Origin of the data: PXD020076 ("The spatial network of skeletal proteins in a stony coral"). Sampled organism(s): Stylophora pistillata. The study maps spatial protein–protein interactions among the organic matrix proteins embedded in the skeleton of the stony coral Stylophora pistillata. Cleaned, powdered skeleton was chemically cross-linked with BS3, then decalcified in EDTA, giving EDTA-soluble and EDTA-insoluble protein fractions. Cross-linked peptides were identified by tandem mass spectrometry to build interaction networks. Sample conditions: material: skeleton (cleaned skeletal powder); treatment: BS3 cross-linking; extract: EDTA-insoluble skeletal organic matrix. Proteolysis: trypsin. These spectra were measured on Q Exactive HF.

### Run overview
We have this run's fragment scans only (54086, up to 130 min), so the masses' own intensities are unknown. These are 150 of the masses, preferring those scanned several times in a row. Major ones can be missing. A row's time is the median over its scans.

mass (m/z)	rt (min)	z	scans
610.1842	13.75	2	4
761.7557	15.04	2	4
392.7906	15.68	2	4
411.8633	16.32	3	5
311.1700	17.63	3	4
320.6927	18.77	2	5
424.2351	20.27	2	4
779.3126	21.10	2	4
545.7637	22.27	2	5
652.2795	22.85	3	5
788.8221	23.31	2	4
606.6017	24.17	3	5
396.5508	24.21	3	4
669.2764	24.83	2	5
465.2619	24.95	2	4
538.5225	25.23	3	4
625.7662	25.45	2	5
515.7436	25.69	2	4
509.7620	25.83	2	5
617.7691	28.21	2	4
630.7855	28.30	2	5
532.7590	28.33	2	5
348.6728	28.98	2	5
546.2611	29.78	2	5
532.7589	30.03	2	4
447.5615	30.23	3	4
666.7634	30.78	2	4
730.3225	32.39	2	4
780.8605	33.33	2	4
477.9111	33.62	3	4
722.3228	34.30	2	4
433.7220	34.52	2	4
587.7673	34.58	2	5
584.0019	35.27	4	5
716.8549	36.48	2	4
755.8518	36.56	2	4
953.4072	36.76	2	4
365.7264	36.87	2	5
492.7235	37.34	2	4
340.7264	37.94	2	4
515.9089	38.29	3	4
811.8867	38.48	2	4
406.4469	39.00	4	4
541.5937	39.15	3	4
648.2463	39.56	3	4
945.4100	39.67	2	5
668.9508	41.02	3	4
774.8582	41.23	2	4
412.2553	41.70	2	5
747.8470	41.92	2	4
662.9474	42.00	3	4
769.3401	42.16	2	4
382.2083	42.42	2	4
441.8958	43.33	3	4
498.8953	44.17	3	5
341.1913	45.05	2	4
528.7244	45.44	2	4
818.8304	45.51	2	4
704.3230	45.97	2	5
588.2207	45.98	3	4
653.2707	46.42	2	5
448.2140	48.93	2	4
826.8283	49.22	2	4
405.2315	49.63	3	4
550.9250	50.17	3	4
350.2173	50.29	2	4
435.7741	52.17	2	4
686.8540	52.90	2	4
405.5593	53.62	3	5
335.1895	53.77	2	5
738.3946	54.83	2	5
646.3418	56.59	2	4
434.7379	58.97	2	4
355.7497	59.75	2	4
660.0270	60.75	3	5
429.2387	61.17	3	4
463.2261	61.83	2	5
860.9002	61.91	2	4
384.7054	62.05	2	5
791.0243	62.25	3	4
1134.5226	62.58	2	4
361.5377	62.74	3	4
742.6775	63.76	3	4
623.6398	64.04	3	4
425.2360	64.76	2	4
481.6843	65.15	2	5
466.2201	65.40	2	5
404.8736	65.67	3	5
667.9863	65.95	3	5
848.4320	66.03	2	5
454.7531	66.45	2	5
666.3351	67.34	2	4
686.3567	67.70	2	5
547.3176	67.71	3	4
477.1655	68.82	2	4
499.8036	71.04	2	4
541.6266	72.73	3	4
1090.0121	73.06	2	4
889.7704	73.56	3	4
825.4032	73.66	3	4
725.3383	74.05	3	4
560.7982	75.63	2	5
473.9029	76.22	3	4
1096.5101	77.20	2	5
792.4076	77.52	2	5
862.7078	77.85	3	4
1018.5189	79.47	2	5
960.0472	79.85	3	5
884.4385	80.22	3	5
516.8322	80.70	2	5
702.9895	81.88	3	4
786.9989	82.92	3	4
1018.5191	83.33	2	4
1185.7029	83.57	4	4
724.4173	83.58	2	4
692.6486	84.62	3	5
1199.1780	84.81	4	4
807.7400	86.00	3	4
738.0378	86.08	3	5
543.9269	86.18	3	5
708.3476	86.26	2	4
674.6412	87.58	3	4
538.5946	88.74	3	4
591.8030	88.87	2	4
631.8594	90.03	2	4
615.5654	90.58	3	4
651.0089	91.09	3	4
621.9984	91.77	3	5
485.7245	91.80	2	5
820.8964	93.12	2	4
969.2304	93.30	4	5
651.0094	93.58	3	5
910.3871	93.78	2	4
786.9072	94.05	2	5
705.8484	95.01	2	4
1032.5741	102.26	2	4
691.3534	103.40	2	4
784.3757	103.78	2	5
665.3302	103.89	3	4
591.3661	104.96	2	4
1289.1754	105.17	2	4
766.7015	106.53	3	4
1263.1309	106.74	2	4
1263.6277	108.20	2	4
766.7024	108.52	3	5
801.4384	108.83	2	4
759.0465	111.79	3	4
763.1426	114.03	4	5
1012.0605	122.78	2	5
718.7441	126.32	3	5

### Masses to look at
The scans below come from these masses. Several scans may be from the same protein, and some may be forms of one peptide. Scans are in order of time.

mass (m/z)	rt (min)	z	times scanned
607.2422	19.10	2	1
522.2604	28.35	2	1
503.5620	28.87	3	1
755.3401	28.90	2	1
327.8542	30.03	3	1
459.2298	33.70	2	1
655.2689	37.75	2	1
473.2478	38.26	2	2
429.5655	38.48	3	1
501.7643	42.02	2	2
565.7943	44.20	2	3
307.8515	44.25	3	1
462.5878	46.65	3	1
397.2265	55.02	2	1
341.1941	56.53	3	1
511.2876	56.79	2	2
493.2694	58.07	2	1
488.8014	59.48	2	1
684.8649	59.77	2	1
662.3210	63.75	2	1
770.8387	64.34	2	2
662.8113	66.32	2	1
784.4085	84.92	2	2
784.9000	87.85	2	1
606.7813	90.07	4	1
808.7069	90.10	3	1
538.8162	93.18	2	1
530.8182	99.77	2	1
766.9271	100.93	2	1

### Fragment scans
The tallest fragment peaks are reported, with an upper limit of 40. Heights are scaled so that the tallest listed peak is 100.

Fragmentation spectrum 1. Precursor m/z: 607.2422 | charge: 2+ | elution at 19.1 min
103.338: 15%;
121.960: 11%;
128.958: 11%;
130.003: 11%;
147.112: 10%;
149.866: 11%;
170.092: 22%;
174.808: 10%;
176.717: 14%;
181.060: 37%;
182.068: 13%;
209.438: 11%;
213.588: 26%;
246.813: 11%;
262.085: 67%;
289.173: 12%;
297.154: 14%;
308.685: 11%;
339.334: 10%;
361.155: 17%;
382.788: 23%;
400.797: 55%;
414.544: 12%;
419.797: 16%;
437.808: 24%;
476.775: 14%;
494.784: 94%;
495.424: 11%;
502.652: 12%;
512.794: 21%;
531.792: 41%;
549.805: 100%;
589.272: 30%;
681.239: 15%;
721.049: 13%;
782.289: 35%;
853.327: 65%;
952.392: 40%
Annotation:
681.239: y5
782.289: y6
853.327: y7
952.392: y8
262.085: b2
361.155: b3
297.154: b3-CH4SO
Call: NM[Oxidation]VATEC[Carbamidomethyl]GC[Carbamidomethyl]R (90%)
Protein: Protein decapentaplegic (dpp, A0A2B4R8M3)

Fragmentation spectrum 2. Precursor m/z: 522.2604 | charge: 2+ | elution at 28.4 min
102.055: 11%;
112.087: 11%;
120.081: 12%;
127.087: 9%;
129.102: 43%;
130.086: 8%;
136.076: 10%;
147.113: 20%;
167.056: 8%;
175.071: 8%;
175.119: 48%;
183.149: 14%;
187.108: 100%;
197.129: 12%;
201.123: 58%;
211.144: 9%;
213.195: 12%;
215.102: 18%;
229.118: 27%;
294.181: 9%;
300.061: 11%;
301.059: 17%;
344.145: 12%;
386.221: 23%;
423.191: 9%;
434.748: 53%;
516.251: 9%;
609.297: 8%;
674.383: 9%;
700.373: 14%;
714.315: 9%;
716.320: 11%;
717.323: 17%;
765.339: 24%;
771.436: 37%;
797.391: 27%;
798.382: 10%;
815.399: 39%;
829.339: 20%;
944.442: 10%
Annotation: no ion series assigned
Call: unassigned

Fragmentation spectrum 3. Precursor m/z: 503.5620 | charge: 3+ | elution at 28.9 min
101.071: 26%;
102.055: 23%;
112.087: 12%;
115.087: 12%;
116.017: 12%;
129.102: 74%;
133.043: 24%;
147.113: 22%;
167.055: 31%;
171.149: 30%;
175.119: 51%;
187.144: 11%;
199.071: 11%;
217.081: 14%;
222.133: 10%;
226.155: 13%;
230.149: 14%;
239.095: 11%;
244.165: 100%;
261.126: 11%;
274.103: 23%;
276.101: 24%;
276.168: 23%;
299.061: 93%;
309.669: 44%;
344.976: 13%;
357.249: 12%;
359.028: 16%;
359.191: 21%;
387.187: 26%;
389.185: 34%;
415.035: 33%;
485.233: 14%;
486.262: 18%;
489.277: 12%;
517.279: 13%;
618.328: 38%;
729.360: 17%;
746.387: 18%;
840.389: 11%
Annotation:
147.113: y1
244.165: y2
357.249: y3
517.279: y4
618.328: y5
309.669: y5(2+)
746.387: y6
230.149: b2
129.102: y1-H2O
226.155: y2-H2O
729.360: y6-NH3
101.071: immonium Q
102.055: immonium E
133.043: immonium C(cam)
Call: TKDEC[Carbamidomethyl]EQTC[Carbamidomethyl]LPK (99%)
Protein: Kunitz-type serine protease inhibitor 1 (2, A0A2B4RXI2)

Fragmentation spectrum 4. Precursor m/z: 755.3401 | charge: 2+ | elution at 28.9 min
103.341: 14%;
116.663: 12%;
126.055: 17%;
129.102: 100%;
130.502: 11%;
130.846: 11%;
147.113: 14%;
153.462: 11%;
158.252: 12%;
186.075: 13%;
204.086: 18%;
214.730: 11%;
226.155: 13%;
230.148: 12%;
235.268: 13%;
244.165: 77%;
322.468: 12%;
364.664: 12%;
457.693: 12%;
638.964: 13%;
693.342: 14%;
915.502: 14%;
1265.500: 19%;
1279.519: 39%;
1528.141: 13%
Annotation:
147.113: y1
244.165: y2
1279.519: y10
230.148: b2
1265.500: b10
129.102: y1-H2O
226.155: y2-H2O
Call: TKDEC[Carbamidomethyl]EQTC[Carbamidomethyl]LPK isolated at M+1 (80%)
Protein: Kunitz-type serine protease inhibitor 1 (2, A0A2B4RXI2), if the peptide is right

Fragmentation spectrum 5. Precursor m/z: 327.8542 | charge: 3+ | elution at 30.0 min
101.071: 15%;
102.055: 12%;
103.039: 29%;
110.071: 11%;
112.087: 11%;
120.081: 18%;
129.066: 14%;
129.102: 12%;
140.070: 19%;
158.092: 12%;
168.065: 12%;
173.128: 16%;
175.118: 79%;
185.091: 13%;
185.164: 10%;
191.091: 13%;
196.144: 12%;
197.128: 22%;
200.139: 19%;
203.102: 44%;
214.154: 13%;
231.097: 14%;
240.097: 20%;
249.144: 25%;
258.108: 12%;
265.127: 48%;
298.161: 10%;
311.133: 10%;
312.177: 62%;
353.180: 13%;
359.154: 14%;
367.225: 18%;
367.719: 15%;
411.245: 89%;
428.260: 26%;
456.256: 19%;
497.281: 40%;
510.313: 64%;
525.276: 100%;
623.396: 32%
Annotation:
175.118: y1
312.177: y2
411.245: y3
510.313: y4
623.396: y5
359.154: b3
158.092: y1-NH3
110.071: immonium H
112.087: immonium R-NH3
Call: DDKLVVHR (99%)
Protein: ATP synthase subunit beta (atpD, A0A2B4R7U7)

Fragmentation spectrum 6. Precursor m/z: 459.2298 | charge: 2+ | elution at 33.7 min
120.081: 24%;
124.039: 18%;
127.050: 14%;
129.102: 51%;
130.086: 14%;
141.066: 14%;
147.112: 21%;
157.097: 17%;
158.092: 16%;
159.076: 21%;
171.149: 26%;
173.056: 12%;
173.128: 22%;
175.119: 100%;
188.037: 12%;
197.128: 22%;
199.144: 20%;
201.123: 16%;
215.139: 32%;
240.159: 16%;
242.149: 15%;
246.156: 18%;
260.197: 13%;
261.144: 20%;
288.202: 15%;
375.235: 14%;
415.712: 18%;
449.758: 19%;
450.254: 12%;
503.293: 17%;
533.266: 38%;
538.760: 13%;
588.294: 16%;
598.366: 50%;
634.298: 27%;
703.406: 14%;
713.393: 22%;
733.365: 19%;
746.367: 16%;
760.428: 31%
Annotation: no ion series assigned
Call: no confident match

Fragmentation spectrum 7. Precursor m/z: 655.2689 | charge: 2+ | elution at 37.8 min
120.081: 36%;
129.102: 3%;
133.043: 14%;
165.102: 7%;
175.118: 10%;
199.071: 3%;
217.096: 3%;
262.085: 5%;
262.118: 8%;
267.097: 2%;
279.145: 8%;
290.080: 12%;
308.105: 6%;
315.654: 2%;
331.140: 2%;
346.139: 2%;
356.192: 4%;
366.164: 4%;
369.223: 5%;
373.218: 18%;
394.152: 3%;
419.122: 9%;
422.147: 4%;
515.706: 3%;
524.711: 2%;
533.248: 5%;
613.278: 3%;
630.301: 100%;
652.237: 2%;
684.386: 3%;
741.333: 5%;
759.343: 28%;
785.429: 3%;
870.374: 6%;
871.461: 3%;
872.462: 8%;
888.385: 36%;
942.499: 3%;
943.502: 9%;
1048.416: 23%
Annotation:
175.118: y1
373.218: y3
533.248: y4
630.301: y5
315.654: y5(2+)
759.343: y6
888.385: y7
1048.416: y8
524.711: y8(2+)
262.118: b3
422.147: b4
356.192: y3-NH3
613.278: y5-NH3
741.333: y6-H2O
870.374: y7-H2O
515.706: y8-H2O(2+)
394.152: a4
262.085: int C[Carbamidomethyl]E-CO
290.080: int C[Carbamidomethyl]E
308.105: int FC[Carbamidomethyl]
419.122: int C[Carbamidomethyl]EE
120.081: immonium F
133.043: immonium C(cam)
Call: GGFC[Carbamidomethyl]EEPC[Carbamidomethyl]PTR (99%)
Protein: Hemicentin-1 (HMCN1, A0A2B4S520)

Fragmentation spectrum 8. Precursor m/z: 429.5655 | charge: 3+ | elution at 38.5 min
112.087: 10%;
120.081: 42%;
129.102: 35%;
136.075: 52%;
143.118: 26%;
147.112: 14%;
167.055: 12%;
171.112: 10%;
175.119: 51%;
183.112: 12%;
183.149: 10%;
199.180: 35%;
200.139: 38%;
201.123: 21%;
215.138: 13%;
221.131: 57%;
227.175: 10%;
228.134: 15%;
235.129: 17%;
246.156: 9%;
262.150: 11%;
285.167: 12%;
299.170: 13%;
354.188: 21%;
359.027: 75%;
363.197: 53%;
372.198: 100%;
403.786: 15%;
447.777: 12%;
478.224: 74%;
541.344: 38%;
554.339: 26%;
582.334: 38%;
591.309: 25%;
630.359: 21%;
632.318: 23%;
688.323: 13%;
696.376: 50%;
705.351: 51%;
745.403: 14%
Annotation:
175.119: y1
262.150: y2
363.197: y3
478.224: y4
591.309: y5
705.351: y6
285.167: b2
372.198: b3
235.129: b4(2+)
582.334: b5
696.376: b6
688.323: y6-NH3
354.188: b3-H2O
554.339: a5
200.139: int IN-CO
228.134: int IN
112.087: immonium R-NH3
Call: RQSPINIDTSR (99%)
Protein: Alpha carbonic anhydrase 16 (CA16, A0A1B0Y5I0)

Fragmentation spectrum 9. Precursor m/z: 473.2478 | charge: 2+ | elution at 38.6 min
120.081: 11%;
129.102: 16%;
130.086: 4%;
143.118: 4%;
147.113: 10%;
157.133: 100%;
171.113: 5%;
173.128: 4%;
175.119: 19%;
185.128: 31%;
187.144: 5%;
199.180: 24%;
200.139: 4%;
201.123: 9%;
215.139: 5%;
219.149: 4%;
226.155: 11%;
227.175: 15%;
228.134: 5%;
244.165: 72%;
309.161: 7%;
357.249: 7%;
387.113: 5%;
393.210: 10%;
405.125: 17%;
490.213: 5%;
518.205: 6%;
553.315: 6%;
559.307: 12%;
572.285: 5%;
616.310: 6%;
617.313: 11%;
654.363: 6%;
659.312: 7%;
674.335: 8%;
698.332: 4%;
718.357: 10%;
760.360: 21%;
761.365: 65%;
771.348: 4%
Annotation:
147.113: y1
244.165: y2
559.307: y5
674.335: y6
761.365: y7
185.128: b2
129.102: y1-H2O
130.086: y1-NH3
226.155: y2-H2O
157.133: a2
173.128: int LS-CO
201.123: int LS
Call: ALSDSEVPK (90%)
Protein: Oxidation resistance protein 1 (OXR1, A0A2B4RI55)

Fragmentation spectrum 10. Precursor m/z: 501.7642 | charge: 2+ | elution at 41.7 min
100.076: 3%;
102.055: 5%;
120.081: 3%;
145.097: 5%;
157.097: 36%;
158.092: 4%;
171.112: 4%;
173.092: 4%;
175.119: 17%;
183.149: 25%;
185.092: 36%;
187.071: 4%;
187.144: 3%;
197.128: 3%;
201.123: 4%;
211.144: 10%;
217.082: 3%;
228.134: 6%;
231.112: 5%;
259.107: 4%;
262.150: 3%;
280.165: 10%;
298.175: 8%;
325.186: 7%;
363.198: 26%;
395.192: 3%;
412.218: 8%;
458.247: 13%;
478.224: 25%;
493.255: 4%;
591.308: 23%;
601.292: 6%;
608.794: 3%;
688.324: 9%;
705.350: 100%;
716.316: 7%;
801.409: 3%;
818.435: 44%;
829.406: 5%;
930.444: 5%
Relative to scan 8, the neutral mass is about 284.16 Da lighter. The peaks in common include that scan's y1, y2, y3, y4, y5 and y6. Moved by the same mass: scan 8's b5 to 298.175 (b3 here), b6 to 412.218 (b4 here).
Annotation:
175.119: y1
262.150: y2
363.198: y3
478.224: y4
591.308: y5
705.350: y6
818.435: y7
458.247: y8(2+)
185.092: b2
298.175: b3
412.218: b4
158.092: y1-NH3
688.324: y6-NH3
801.409: y7-NH3
280.165: b3-H2O
395.192: b4-NH3
157.097: a2
493.255: precursor-NH3(2+)
183.149: int PI-CO
211.144: int PI
217.082: int DT
228.134: int IN
325.186: int PIN
Call: SPINIDTSR (99%)
Protein: Alpha carbonic anhydrase 16 (CA16, A0A1B0Y5I0)

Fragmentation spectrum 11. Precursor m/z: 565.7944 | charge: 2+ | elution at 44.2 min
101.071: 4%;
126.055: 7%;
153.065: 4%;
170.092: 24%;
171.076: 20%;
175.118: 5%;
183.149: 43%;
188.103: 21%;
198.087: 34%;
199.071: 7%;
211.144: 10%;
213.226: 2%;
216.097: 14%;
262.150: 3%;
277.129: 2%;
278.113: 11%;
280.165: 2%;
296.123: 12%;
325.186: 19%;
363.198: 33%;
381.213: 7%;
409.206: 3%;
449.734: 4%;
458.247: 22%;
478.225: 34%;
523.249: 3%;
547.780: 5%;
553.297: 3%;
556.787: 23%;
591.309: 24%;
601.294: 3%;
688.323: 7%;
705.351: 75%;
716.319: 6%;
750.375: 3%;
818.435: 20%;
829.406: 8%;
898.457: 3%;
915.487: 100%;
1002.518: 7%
Relative to scan 10, this peptide measures about 128.06 Da heavier. Recurring here: that scan's y1, y2, y3, y4, y5, y6, y7 and y8(2+).
Annotation:
175.118: y1
262.150: y2
363.198: y3
478.225: y4
591.309: y5
705.351: y6
818.435: y7
915.487: y8
458.247: y8(2+)
1002.518: y9
216.097: b2
688.323: y6-NH3
898.457: y8-NH3
449.734: y8-NH3(2+)
198.087: b2-H2O
199.071: b2-NH3
296.123: b3-NH3
409.206: b4-NH3
523.249: b5-NH3
750.375: b7-H2O
101.071: a1
188.103: a2
556.787: precursor-H2O(2+)
183.149: int PI-CO
211.144: int PI
325.186: int PIN
553.297: int PINID
Call: QSPINIDTSR (99%)
Protein: Alpha carbonic anhydrase 16 (CA16, A0A1B0Y5I0)

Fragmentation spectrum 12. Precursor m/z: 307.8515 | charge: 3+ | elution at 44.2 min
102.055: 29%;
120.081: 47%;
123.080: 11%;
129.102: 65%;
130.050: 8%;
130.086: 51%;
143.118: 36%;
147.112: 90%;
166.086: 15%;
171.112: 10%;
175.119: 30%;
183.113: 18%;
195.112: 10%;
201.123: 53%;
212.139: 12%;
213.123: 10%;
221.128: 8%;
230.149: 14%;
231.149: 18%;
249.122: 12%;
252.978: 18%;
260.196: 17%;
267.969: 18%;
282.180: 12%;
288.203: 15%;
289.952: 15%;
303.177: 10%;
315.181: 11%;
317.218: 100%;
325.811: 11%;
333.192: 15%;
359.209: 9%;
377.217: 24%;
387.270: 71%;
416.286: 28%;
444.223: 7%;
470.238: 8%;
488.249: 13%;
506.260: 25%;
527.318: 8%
Annotation:
147.112: y1
260.196: y2
317.218: y3
416.286: y4
230.149: b2
377.217: b3
506.260: b4
129.102: y1-H2O
130.086: y1-NH3
527.318: y5-H2O
212.139: b2-H2O
213.123: b2-NH3
359.209: b3-H2O
488.249: b4-H2O
143.118: int GL-CO
171.112: int GL
221.128: int TF-CO
249.122: int TF
102.055: immonium E
120.081: immonium F
Call: KTFEVGLK (99%)
Protein: Hemicentin-1 (HMCN1, A0A2B4S520)

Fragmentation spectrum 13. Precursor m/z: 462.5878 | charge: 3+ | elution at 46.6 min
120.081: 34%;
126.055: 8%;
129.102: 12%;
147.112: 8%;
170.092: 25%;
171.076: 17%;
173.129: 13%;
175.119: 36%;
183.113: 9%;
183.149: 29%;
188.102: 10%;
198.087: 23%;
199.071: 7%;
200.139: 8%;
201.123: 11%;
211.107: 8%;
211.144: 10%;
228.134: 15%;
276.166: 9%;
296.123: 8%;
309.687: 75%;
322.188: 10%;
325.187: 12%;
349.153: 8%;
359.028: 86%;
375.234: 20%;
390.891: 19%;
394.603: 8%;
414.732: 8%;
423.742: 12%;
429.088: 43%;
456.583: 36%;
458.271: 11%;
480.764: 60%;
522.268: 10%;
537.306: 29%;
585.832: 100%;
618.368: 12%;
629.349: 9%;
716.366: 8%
Against scan 11, the neutral mass is about 255.17 Da heavier. Shared peaks include scan 11's y1. Moved by the same mass, divided by the ion's charge: that scan's y3 to 618.368 (y5 here), y8(2+) to 585.832 (y10(2+) here).
Annotation:
175.119: y1
618.368: y5
309.687: y5(2+)
423.742: y7(2+)
480.764: y8(2+)
537.306: y9(2+)
585.832: y10(2+)
390.891: y10(3+)
629.349: y11(2+)
716.366: y6-NH3
198.087: b2-H2O
199.071: b2-NH3
296.123: b3-NH3
522.268: b5-H2O
188.102: a2
456.583: precursor-H2O(3+)
183.149: int PI-CO
200.139: int IN-CO
211.144: int PI
228.134: int IN
325.187: int PIN
Call: QSPINIDTSRVR (99%)
Protein: Alpha carbonic anhydrase 16 (CA16, A0A1B0Y5I0)

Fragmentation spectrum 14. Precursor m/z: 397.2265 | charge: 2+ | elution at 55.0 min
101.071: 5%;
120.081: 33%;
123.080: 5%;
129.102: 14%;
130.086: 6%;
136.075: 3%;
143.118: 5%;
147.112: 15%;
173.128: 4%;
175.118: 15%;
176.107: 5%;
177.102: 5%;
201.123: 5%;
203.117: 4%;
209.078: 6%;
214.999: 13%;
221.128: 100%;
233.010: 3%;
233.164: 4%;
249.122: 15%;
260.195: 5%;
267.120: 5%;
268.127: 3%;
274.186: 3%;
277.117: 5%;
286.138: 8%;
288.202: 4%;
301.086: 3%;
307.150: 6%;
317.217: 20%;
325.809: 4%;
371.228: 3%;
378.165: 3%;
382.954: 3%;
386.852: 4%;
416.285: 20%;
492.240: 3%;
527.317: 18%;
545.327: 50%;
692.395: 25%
Relative to scan 12, this peptide measures about 128.09 Da lighter. Shared peaks include that scan's y1, y2, y3 and y4. Moved by the same mass: that scan's b3 to 249.122 (b2 here), b4 to 378.165 (b3 here).
Annotation:
147.112: y1
260.195: y2
317.217: y3
416.285: y4
545.327: y5
692.395: y6
249.122: b2
378.165: b3
129.102: y1-H2O
130.086: y1-NH3
527.317: y5-H2O
221.128: a2
268.127: int EVG-H2O
277.117: int FE
286.138: int EVG
120.081: immonium F
Call: TFEVGLK (99%)
Protein: Hemicentin-1 (HMCN1, A0A2B4S520)

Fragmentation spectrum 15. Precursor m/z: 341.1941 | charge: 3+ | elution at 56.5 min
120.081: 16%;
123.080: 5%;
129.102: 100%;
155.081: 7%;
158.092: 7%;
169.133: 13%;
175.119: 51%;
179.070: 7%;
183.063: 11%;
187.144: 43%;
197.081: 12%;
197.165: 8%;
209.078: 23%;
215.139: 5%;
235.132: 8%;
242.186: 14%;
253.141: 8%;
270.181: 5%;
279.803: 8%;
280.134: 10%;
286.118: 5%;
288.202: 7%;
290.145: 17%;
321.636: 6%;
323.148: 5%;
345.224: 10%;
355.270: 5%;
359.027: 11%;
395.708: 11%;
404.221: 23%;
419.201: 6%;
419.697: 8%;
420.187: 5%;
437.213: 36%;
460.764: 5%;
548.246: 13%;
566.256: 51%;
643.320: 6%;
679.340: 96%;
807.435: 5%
Annotation:
175.119: y1
290.145: y2
437.213: y3
566.256: y4
679.340: y5
807.435: y6
404.221: y6(2+)
460.764: y7(2+)
215.139: b2
158.092: y1-NH3
419.201: y3-H2O
420.187: y3-NH3
548.246: y4-H2O
395.708: y6-NH3(2+)
187.144: a2
242.186: int LK
355.270: int LKI
120.081: immonium F
Call: TLKIEFDR (99%)
Protein: Alpha carbonic anhydrase 16 (CA16, A0A1B0Y5I0)

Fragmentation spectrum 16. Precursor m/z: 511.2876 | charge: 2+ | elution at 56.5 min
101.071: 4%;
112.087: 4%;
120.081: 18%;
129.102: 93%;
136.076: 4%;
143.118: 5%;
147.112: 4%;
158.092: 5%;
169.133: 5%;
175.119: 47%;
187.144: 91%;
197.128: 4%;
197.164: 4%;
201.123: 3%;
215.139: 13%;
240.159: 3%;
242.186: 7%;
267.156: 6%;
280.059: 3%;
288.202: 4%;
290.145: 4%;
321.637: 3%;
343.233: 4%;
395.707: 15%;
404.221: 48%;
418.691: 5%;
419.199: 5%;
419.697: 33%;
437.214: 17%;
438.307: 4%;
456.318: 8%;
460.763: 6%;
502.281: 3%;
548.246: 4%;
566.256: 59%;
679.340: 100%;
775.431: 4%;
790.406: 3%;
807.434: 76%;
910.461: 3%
Same neutral mass as scan 15, in a different charge state and at about the same time. Recurring here: scan 15's y1, y2, y3, y4, y5, y6, y6(2+) and y7(2+).
Annotation:
175.119: y1
290.145: y2
437.214: y3
566.256: y4
679.340: y5
807.434: y6
404.221: y6(2+)
460.763: y7(2+)
215.139: b2
343.233: b3
456.318: b4
158.092: y1-NH3
419.199: y3-H2O
548.246: y4-H2O
790.406: y6-NH3
395.707: y6-NH3(2+)
197.128: b2-H2O
438.307: b4-H2O
187.144: a2
502.281: precursor-H2O(2+)
242.186: int LK
112.087: immonium R-NH3
120.081: immonium F
Call: TLKIEFDR (99%)
Protein: Alpha carbonic anhydrase 16 (CA16, A0A1B0Y5I0)

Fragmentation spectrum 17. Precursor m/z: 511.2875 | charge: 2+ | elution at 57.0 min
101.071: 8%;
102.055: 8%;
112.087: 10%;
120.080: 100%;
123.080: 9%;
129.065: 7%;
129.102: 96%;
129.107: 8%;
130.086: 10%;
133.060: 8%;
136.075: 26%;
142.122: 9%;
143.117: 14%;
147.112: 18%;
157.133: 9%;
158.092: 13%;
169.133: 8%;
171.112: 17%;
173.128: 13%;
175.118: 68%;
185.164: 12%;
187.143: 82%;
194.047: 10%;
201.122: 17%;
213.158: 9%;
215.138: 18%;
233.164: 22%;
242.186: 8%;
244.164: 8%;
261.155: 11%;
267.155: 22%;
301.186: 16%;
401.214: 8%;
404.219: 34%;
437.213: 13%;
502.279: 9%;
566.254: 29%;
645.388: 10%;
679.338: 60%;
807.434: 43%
Same neutral mass as scan 15, in a different charge state. Shared peaks include that scan's b2, y1, y3, y4, y5, y6 and y6(2+).
Annotation:
175.118: y1
437.213: y3
566.254: y4
679.338: y5
807.434: y6
404.219: y6(2+)
215.138: b2
158.092: y1-NH3
187.143: a2
502.279: precursor-H2O(2+)
242.186: int LK
102.055: immonium E
112.087: immonium R-NH3
120.080: immonium F
Call: TLKIEFDR (98%)
Protein: Alpha carbonic anhydrase 16 (CA16, A0A1B0Y5I0)

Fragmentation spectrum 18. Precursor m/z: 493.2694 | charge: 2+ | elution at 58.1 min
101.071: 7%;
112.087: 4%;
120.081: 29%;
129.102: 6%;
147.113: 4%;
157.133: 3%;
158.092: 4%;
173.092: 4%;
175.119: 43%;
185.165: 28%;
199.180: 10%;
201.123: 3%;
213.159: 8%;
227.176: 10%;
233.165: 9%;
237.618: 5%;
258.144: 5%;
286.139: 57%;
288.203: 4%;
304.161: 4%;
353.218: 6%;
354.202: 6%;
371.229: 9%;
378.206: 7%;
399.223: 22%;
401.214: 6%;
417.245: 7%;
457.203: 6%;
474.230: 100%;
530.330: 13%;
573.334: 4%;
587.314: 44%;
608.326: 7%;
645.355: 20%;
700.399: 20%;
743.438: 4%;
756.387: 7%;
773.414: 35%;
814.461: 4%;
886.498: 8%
Annotation:
175.119: y1
474.230: y4
237.618: y4(2+)
587.314: y5
700.399: y6
286.139: b3
399.223: b4
158.092: y1-NH3
457.203: y4-NH3
258.144: a3
371.229: a4
199.180: int LL-CO
227.176: int LL
112.087: immonium R-NH3
Call: GDLLIPSDR (99%)
Protein: Phospholipase B-like (AWC38_SpisGene5272, A0A2B4SMU8)

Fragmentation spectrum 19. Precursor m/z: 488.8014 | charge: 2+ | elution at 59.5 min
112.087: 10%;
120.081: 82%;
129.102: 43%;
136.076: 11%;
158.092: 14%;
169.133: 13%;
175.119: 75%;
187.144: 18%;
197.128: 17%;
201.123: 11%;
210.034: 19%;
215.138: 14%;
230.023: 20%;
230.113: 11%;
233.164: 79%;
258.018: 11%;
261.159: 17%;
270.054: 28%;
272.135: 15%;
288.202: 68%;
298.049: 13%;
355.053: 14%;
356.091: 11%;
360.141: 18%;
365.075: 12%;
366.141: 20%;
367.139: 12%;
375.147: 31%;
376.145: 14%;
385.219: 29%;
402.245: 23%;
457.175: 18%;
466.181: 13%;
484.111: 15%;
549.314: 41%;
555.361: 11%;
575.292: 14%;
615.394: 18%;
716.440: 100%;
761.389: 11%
Annotation: no ion series assigned
Call: no peptide assigned

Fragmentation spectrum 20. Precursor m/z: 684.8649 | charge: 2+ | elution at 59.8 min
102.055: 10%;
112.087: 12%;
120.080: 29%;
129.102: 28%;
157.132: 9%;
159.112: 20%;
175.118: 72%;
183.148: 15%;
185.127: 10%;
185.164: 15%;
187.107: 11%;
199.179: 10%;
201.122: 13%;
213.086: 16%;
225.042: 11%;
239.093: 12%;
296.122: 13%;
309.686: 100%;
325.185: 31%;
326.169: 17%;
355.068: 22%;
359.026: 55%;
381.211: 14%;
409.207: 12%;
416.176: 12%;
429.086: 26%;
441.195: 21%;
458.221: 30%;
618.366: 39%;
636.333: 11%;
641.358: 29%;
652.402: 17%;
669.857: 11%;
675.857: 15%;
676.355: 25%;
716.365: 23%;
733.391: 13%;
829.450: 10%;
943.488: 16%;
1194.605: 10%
Annotation:
175.118: y1
618.366: y5
733.391: y6
296.122: b3
409.207: b4
636.333: b6
1194.605: b11
716.365: y6-NH3
829.450: y7-NH3
943.488: y8-NH3
381.211: a4
675.857: precursor-H2O(2+)
676.355: precursor-NH3(2+)
325.185: int PIN
112.087: immonium R-NH3
Call: [Gln->pyro-Glu]-QSPINIDTSRVR (90%)
Protein: Alpha carbonic anhydrase 16 (CA16, A0A1B0Y5I0)

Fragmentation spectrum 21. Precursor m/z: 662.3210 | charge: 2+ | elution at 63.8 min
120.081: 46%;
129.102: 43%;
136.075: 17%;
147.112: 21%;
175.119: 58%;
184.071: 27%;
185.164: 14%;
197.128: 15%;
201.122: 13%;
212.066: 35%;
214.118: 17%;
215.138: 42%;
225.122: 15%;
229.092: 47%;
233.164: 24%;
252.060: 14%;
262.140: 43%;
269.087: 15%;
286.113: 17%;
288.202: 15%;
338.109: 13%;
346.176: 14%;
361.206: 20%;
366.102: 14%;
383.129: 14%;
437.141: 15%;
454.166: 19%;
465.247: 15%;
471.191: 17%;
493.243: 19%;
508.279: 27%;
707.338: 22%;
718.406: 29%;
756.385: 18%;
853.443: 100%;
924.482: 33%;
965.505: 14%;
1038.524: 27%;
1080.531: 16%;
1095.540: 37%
Annotation:
147.112: y1
262.140: y2
361.206: y3
508.279: y4
756.385: y6
853.443: y7
924.482: y8
1038.524: y9
1095.540: y10
229.092: b2
286.113: b3
471.191: b5
129.102: y1-H2O
212.066: b2-NH3
269.087: b3-NH3
383.129: b4-NH3
454.166: b5-NH3
346.176: int PTF
493.243: int PTFF
707.338: int PTFFVD
120.081: immonium F
Call: NNGNAPTFFVDK (99%)
Protein: Alpha carbonic anhydrase 16 (CA16, A0A1B0Y5I0)

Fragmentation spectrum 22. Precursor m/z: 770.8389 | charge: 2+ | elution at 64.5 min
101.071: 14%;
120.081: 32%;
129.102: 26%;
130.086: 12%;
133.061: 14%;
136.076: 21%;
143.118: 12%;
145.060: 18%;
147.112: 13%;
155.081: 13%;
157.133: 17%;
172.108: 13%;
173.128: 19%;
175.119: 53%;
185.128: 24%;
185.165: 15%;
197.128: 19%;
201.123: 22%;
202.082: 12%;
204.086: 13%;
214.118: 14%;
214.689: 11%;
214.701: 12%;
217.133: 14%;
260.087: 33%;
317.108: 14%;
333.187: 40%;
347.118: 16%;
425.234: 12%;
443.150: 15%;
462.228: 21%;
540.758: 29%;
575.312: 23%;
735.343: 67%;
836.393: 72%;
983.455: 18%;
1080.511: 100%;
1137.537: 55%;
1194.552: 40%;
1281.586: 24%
Annotation: no ion series assigned
Call: unassigned

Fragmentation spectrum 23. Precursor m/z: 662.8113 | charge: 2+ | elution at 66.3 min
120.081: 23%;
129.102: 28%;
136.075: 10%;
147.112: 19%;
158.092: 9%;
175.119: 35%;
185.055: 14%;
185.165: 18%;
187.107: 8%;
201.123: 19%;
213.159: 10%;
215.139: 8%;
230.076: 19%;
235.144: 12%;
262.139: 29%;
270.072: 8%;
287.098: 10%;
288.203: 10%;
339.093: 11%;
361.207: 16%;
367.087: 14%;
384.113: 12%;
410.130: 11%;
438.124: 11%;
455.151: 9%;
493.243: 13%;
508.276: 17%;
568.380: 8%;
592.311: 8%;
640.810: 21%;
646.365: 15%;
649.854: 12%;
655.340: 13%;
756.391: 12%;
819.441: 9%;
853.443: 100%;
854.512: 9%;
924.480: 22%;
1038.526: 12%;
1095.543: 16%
Compared with scan 21, this peptide measures about 0.98 Da heavier. Recurring here: that scan's y2, y3, y4, y6, y7, y8, y9 and y10. Shifted by that mass: that scan's b2 to 230.076, b3 to 287.098.
Annotation:
147.112: y1
262.139: y2
361.207: y3
508.276: y4
655.340: y5
756.391: y6
853.443: y7
924.480: y8
1038.526: y9
1095.543: y10
230.076: b2
287.098: b3
129.102: y1-H2O
270.072: b3-NH3
384.113: b4-NH3
455.151: b5-NH3
493.243: int PTFF
592.311: int PTFFV
120.081: immonium F
Call: NN[Deamidated]GNAPTFFVDK (95%); else N[Deamidated]NGNAPTFFVDK (5%)
Protein: Alpha carbonic anhydrase 16 (CA16, A0A1B0Y5I0)

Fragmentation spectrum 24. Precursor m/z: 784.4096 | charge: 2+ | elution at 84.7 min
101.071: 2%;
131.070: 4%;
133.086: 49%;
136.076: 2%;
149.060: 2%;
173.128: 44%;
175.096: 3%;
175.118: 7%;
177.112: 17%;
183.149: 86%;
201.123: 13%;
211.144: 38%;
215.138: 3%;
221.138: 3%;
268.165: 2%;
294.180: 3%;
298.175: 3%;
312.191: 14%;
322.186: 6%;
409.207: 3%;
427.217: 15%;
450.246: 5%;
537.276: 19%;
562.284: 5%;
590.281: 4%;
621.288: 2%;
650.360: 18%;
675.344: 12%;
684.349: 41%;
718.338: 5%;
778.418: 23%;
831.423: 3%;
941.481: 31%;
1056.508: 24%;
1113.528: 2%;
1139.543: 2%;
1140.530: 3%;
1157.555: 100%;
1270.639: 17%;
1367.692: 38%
Annotation:
175.118: y1
322.186: y2
450.246: y3
537.276: y4
650.360: y5
778.418: y6
941.481: y7
1056.508: y8
1157.555: y9
1270.639: y10
1367.692: y11
684.349: y11(2+)
201.123: b2
298.175: b3
1139.543: y9-H2O
1140.530: y9-NH3
675.344: y11-H2O(2+)
173.128: a2
183.149: int PI-CO
211.144: int PI
215.138: int IT
294.180: int PIT-H2O
312.191: int PIT
427.217: int PITD
590.281: int PITDY
718.338: int PITDYQ
101.071: immonium Q
136.076: immonium Y
Call: TVPITDYQLSQFR (99%)
Protein: Alpha carbonic anhydrase 16 (CA16, A0A1B0Y5I0)

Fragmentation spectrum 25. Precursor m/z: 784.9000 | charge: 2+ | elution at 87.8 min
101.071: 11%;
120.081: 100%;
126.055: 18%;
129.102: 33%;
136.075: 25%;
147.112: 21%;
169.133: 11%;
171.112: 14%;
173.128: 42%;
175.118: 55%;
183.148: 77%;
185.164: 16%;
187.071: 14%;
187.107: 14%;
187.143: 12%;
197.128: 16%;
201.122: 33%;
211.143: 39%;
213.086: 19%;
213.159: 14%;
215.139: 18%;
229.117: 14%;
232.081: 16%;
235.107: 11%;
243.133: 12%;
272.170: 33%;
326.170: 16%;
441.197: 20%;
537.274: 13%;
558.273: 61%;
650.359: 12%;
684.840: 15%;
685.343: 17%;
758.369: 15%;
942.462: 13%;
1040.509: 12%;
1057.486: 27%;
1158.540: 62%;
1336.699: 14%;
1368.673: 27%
Against scan 24, this peptide measures about 0.98 Da heavier. Recurring here: that scan's b2, y1, y4 and y5. Moved by the same mass, divided by the ion's charge: that scan's y7 to 942.462, y8 to 1057.486, y9 to 1158.540, y11 to 1368.673, y11(2+) to 684.840.
Annotation:
175.118: y1
537.274: y4
650.359: y5
942.462: y7
1057.486: y8
1158.540: y9
1368.673: y11
684.840: y11(2+)
201.122: b2
173.128: a2
169.133: int VP-CO
183.148: int PI-CO
187.143: int IT-CO
197.128: int VP
211.143: int PI
215.139: int IT
243.133: int Q[Deamidated]L
101.071: immonium Q
120.081: immonium F
136.075: immonium Y
685.343: y11(2+) 13C
Call: TVPITDYQ[Deamidated]LSQFR (98%)
Protein: Alpha carbonic anhydrase 16 (CA16, A0A1B0Y5I0)

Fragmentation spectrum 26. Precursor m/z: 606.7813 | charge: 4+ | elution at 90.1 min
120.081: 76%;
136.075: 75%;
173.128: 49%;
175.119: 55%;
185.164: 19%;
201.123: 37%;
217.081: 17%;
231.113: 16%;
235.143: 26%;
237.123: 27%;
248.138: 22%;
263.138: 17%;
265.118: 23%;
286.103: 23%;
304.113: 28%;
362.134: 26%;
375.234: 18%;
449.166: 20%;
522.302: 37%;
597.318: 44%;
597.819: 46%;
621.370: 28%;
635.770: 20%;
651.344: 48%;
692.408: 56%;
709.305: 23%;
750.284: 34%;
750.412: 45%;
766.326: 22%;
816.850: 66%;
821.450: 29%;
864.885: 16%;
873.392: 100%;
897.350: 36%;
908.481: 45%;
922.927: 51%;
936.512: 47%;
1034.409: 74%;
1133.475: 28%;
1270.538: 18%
Annotation:
175.119: y1
750.284: y6
897.350: y7
1034.409: y8
1133.475: y9
1270.538: y10
635.770: y10(2+)
709.305: y11(2+)
766.326: y12(2+)
816.850: y13(2+)
873.392: y14(2+)
922.927: y15(2+)
201.123: b2
864.885: y14-NH3(2+)
173.128: a2
217.081: int DT
235.143: int YV-CO
237.123: int TY-CO
263.138: int YV
265.118: int TY
286.103: int SDT-H2O
304.113: int SDT
120.081: immonium F
136.075: immonium Y
Call: LSDTYVLTNFHVHFGC[Carbamidomethyl]ENDR (99%)
Protein: Alpha carbonic anhydrase 16 (CA16, A0A1B0Y5I0)

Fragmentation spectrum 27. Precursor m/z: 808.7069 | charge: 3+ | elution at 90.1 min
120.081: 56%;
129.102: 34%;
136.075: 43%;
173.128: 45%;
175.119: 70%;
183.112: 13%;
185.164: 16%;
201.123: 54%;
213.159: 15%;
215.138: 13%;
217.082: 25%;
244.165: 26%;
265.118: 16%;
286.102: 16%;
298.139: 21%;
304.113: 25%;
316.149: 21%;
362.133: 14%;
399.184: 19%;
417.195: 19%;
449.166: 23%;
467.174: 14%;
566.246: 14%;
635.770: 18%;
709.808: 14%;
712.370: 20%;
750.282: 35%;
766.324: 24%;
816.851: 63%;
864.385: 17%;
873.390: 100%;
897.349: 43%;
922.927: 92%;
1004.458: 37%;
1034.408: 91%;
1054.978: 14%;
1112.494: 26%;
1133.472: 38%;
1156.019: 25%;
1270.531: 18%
The same neutral mass as scan 26, in a different charge state and at about the same time. The peaks in common include scan 26's y8, y9, y10, y10(2+), y12(2+), y13(2+), y14(2+) and y15(2+).
Annotation:
175.119: y1
750.282: y6
897.349: y7
1034.408: y8
1133.472: y9
1270.531: y10
635.770: y10(2+)
766.324: y12(2+)
816.851: y13(2+)
873.390: y14(2+)
922.927: y15(2+)
1004.458: y16(2+)
1054.978: y17(2+)
1112.494: y18(2+)
1156.019: y19(2+)
201.123: b2
316.149: b3
417.195: b4
864.385: y14-H2O(2+)
183.112: b2-H2O
298.139: b3-H2O
399.184: b4-H2O
173.128: a2
185.164: int VL-CO
213.159: int VL
215.138: int LT
217.082: int DT
265.118: int TY
286.102: int SDT-H2O
304.113: int SDT
467.174: int SDTY
120.081: immonium F
136.075: immonium Y
Call: LSDTYVLTNFHVHFGC[Carbamidomethyl]ENDR (99%)
Protein: Alpha carbonic anhydrase 16 (CA16, A0A1B0Y5I0)

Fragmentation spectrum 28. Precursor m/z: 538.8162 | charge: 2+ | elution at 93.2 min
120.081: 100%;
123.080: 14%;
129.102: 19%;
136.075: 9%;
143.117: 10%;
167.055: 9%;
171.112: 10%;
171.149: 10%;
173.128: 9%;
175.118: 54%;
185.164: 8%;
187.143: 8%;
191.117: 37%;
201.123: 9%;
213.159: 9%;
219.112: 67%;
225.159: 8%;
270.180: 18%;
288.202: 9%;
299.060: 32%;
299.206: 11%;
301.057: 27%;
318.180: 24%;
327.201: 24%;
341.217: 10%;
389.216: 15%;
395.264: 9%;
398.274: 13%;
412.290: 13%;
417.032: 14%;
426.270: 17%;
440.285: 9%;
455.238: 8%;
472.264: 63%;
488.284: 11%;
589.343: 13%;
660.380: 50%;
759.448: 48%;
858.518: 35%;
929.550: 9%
Annotation:
175.118: y1
288.202: y2
589.343: y4
660.380: y5
759.448: y6
858.518: y7
929.550: y8
219.112: b2
318.180: b3
488.284: b5
472.264: y3-H2O
191.117: a2
143.117: int AV-CO
171.112: int AV
270.180: int AVV
341.217: int AVVA
120.081: immonium F
Call: FAVVAVW[Oxidation]LR (75%)
Protein: Alpha carbonic anhydrase 16 (CA16, A0A1B0Y5I0), if the peptide is right

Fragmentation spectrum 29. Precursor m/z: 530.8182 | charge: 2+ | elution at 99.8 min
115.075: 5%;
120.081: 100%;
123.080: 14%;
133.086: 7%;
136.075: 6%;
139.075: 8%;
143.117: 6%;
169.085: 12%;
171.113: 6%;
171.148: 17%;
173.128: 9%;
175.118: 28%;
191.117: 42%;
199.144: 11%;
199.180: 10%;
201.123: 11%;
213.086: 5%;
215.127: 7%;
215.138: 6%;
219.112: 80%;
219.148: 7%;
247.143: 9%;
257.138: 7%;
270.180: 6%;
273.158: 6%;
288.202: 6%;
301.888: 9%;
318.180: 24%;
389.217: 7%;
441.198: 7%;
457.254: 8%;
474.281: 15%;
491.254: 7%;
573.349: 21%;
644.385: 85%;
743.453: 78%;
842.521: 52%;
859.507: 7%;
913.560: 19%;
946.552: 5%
Annotation:
175.118: y1
288.202: y2
474.281: y3
573.349: y4
644.385: y5
743.453: y6
842.521: y7
913.560: y8
219.112: b2
318.180: b3
457.254: y3-NH3
191.117: a2
143.117: int AV-CO
171.113: int AV
171.148: int VV-CO
199.144: int VV
270.180: int AVV
120.081: immonium F
Call: FAVVAVWLR (99%)
Protein: Alpha carbonic anhydrase 16 (CA16, A0A1B0Y5I0)

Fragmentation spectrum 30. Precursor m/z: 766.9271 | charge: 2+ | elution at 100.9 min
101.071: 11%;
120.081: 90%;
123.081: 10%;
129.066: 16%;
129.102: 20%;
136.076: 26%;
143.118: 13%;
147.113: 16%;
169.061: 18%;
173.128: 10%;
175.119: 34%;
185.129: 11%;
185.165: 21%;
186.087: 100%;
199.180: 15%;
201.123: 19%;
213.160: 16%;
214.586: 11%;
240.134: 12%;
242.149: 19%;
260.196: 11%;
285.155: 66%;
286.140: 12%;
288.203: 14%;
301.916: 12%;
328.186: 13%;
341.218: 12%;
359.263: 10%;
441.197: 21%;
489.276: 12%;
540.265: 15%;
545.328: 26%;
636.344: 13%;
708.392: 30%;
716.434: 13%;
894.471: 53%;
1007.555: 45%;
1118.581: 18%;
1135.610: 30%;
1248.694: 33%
Annotation:
147.113: y1
260.196: y2
359.263: y3
545.328: y5
708.392: y6
894.471: y7
1007.555: y8
1135.610: y9
1248.694: y10
186.087: b2
285.155: b3
129.102: y1-H2O
1118.581: y9-NH3
169.061: b2-NH3
185.165: int VL-CO
213.160: int VL
242.149: int LQ
286.140: int GEV
341.218: int QVL
101.071: immonium Q
136.076: immonium Y
Call: GQVLQLWYGEVLK (99%)
Protein: Uncharacterized protein (AWC38_SpisGene3990, A0A2B4SQM2)

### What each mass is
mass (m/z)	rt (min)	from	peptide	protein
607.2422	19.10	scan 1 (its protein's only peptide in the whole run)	NM[Oxidation]VATEC[Carbamidomethyl]GC[Carbamidomethyl]R	dpp (rests on one peptide)
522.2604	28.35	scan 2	unknown	-
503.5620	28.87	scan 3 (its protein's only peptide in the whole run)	TKDEC[Carbamidomethyl]EQTC[Carbamidomethyl]LPK	Kunitz-type serine protease inhibitor 1 (A0A2B4RXI2) (rests on one peptide)
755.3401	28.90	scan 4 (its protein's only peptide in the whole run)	TKDEC[Carbamidomethyl]EQTC[Carbamidomethyl]LPK isolated at M+1 (uncertain)	Kunitz-type serine protease inhibitor 1 (A0A2B4RXI2), if the peptide is right (rests on one peptide)
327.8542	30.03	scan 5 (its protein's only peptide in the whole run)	DDKLVVHR	atpD (rests on one peptide)
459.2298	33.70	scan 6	unknown	-
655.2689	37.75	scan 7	GGFC[Carbamidomethyl]EEPC[Carbamidomethyl]PTR	HMCN1
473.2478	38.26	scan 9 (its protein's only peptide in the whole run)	ALSDSEVPK	OXR1 (rests on one peptide)
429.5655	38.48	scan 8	RQSPINIDTSR	CA16
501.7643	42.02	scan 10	SPINIDTSR	CA16
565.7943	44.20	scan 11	QSPINIDTSR	CA16
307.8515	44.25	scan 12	KTFEVGLK	HMCN1
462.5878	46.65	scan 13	QSPINIDTSRVR	CA16
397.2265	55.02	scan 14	TFEVGLK	HMCN1
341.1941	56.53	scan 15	TLKIEFDR	CA16
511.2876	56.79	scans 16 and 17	TLKIEFDR	CA16
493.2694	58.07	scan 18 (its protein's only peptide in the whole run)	GDLLIPSDR	Phospholipase B-like (A0A2B4SMU8) (rests on one peptide)
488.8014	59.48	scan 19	unknown	-
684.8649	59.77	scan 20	[Gln->pyro-Glu]-QSPINIDTSRVR	CA16
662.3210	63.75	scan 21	NNGNAPTFFVDK	CA16
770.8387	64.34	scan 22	unknown	-
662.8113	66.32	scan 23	NN[Deamidated]GNAPTFFVDK (site uncertain)	CA16
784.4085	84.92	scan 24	TVPITDYQLSQFR	CA16
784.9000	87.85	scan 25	TVPITDYQ[Deamidated]LSQFR	CA16
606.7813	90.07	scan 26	LSDTYVLTNFHVHFGC[Carbamidomethyl]ENDR	CA16
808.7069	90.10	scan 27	LSDTYVLTNFHVHFGC[Carbamidomethyl]ENDR	CA16
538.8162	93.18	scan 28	FAVVAVW[Oxidation]LR (uncertain)	CA16, if the peptide is right
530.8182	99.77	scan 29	FAVVAVWLR	CA16
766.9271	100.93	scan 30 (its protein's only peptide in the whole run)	GQVLQLWYGEVLK	Uncharacterized protein (A0A2B4SQM2) (rests on one peptide)

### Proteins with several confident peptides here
- Scans 7, 12 and 14: 3 peptides of Hemicentin-1 (HMCN1, A0A2B4S520). These scans cover residues 1471-1481 and 1512-1519 of its 1635 residues.
- Scans 8, 10, 11, 13, 15, 16, 17, 20, 21, 23, 24, 25, 26, 27 and 29: 9 peptides of Alpha carbonic anhydrase 16 (CA16, A0A1B0Y5I0). These scans cover residues 54-66, 72-79, 90-101, 113-132, 158-166 and 245-257 of its 290 residues. Scan 28 may belong here too.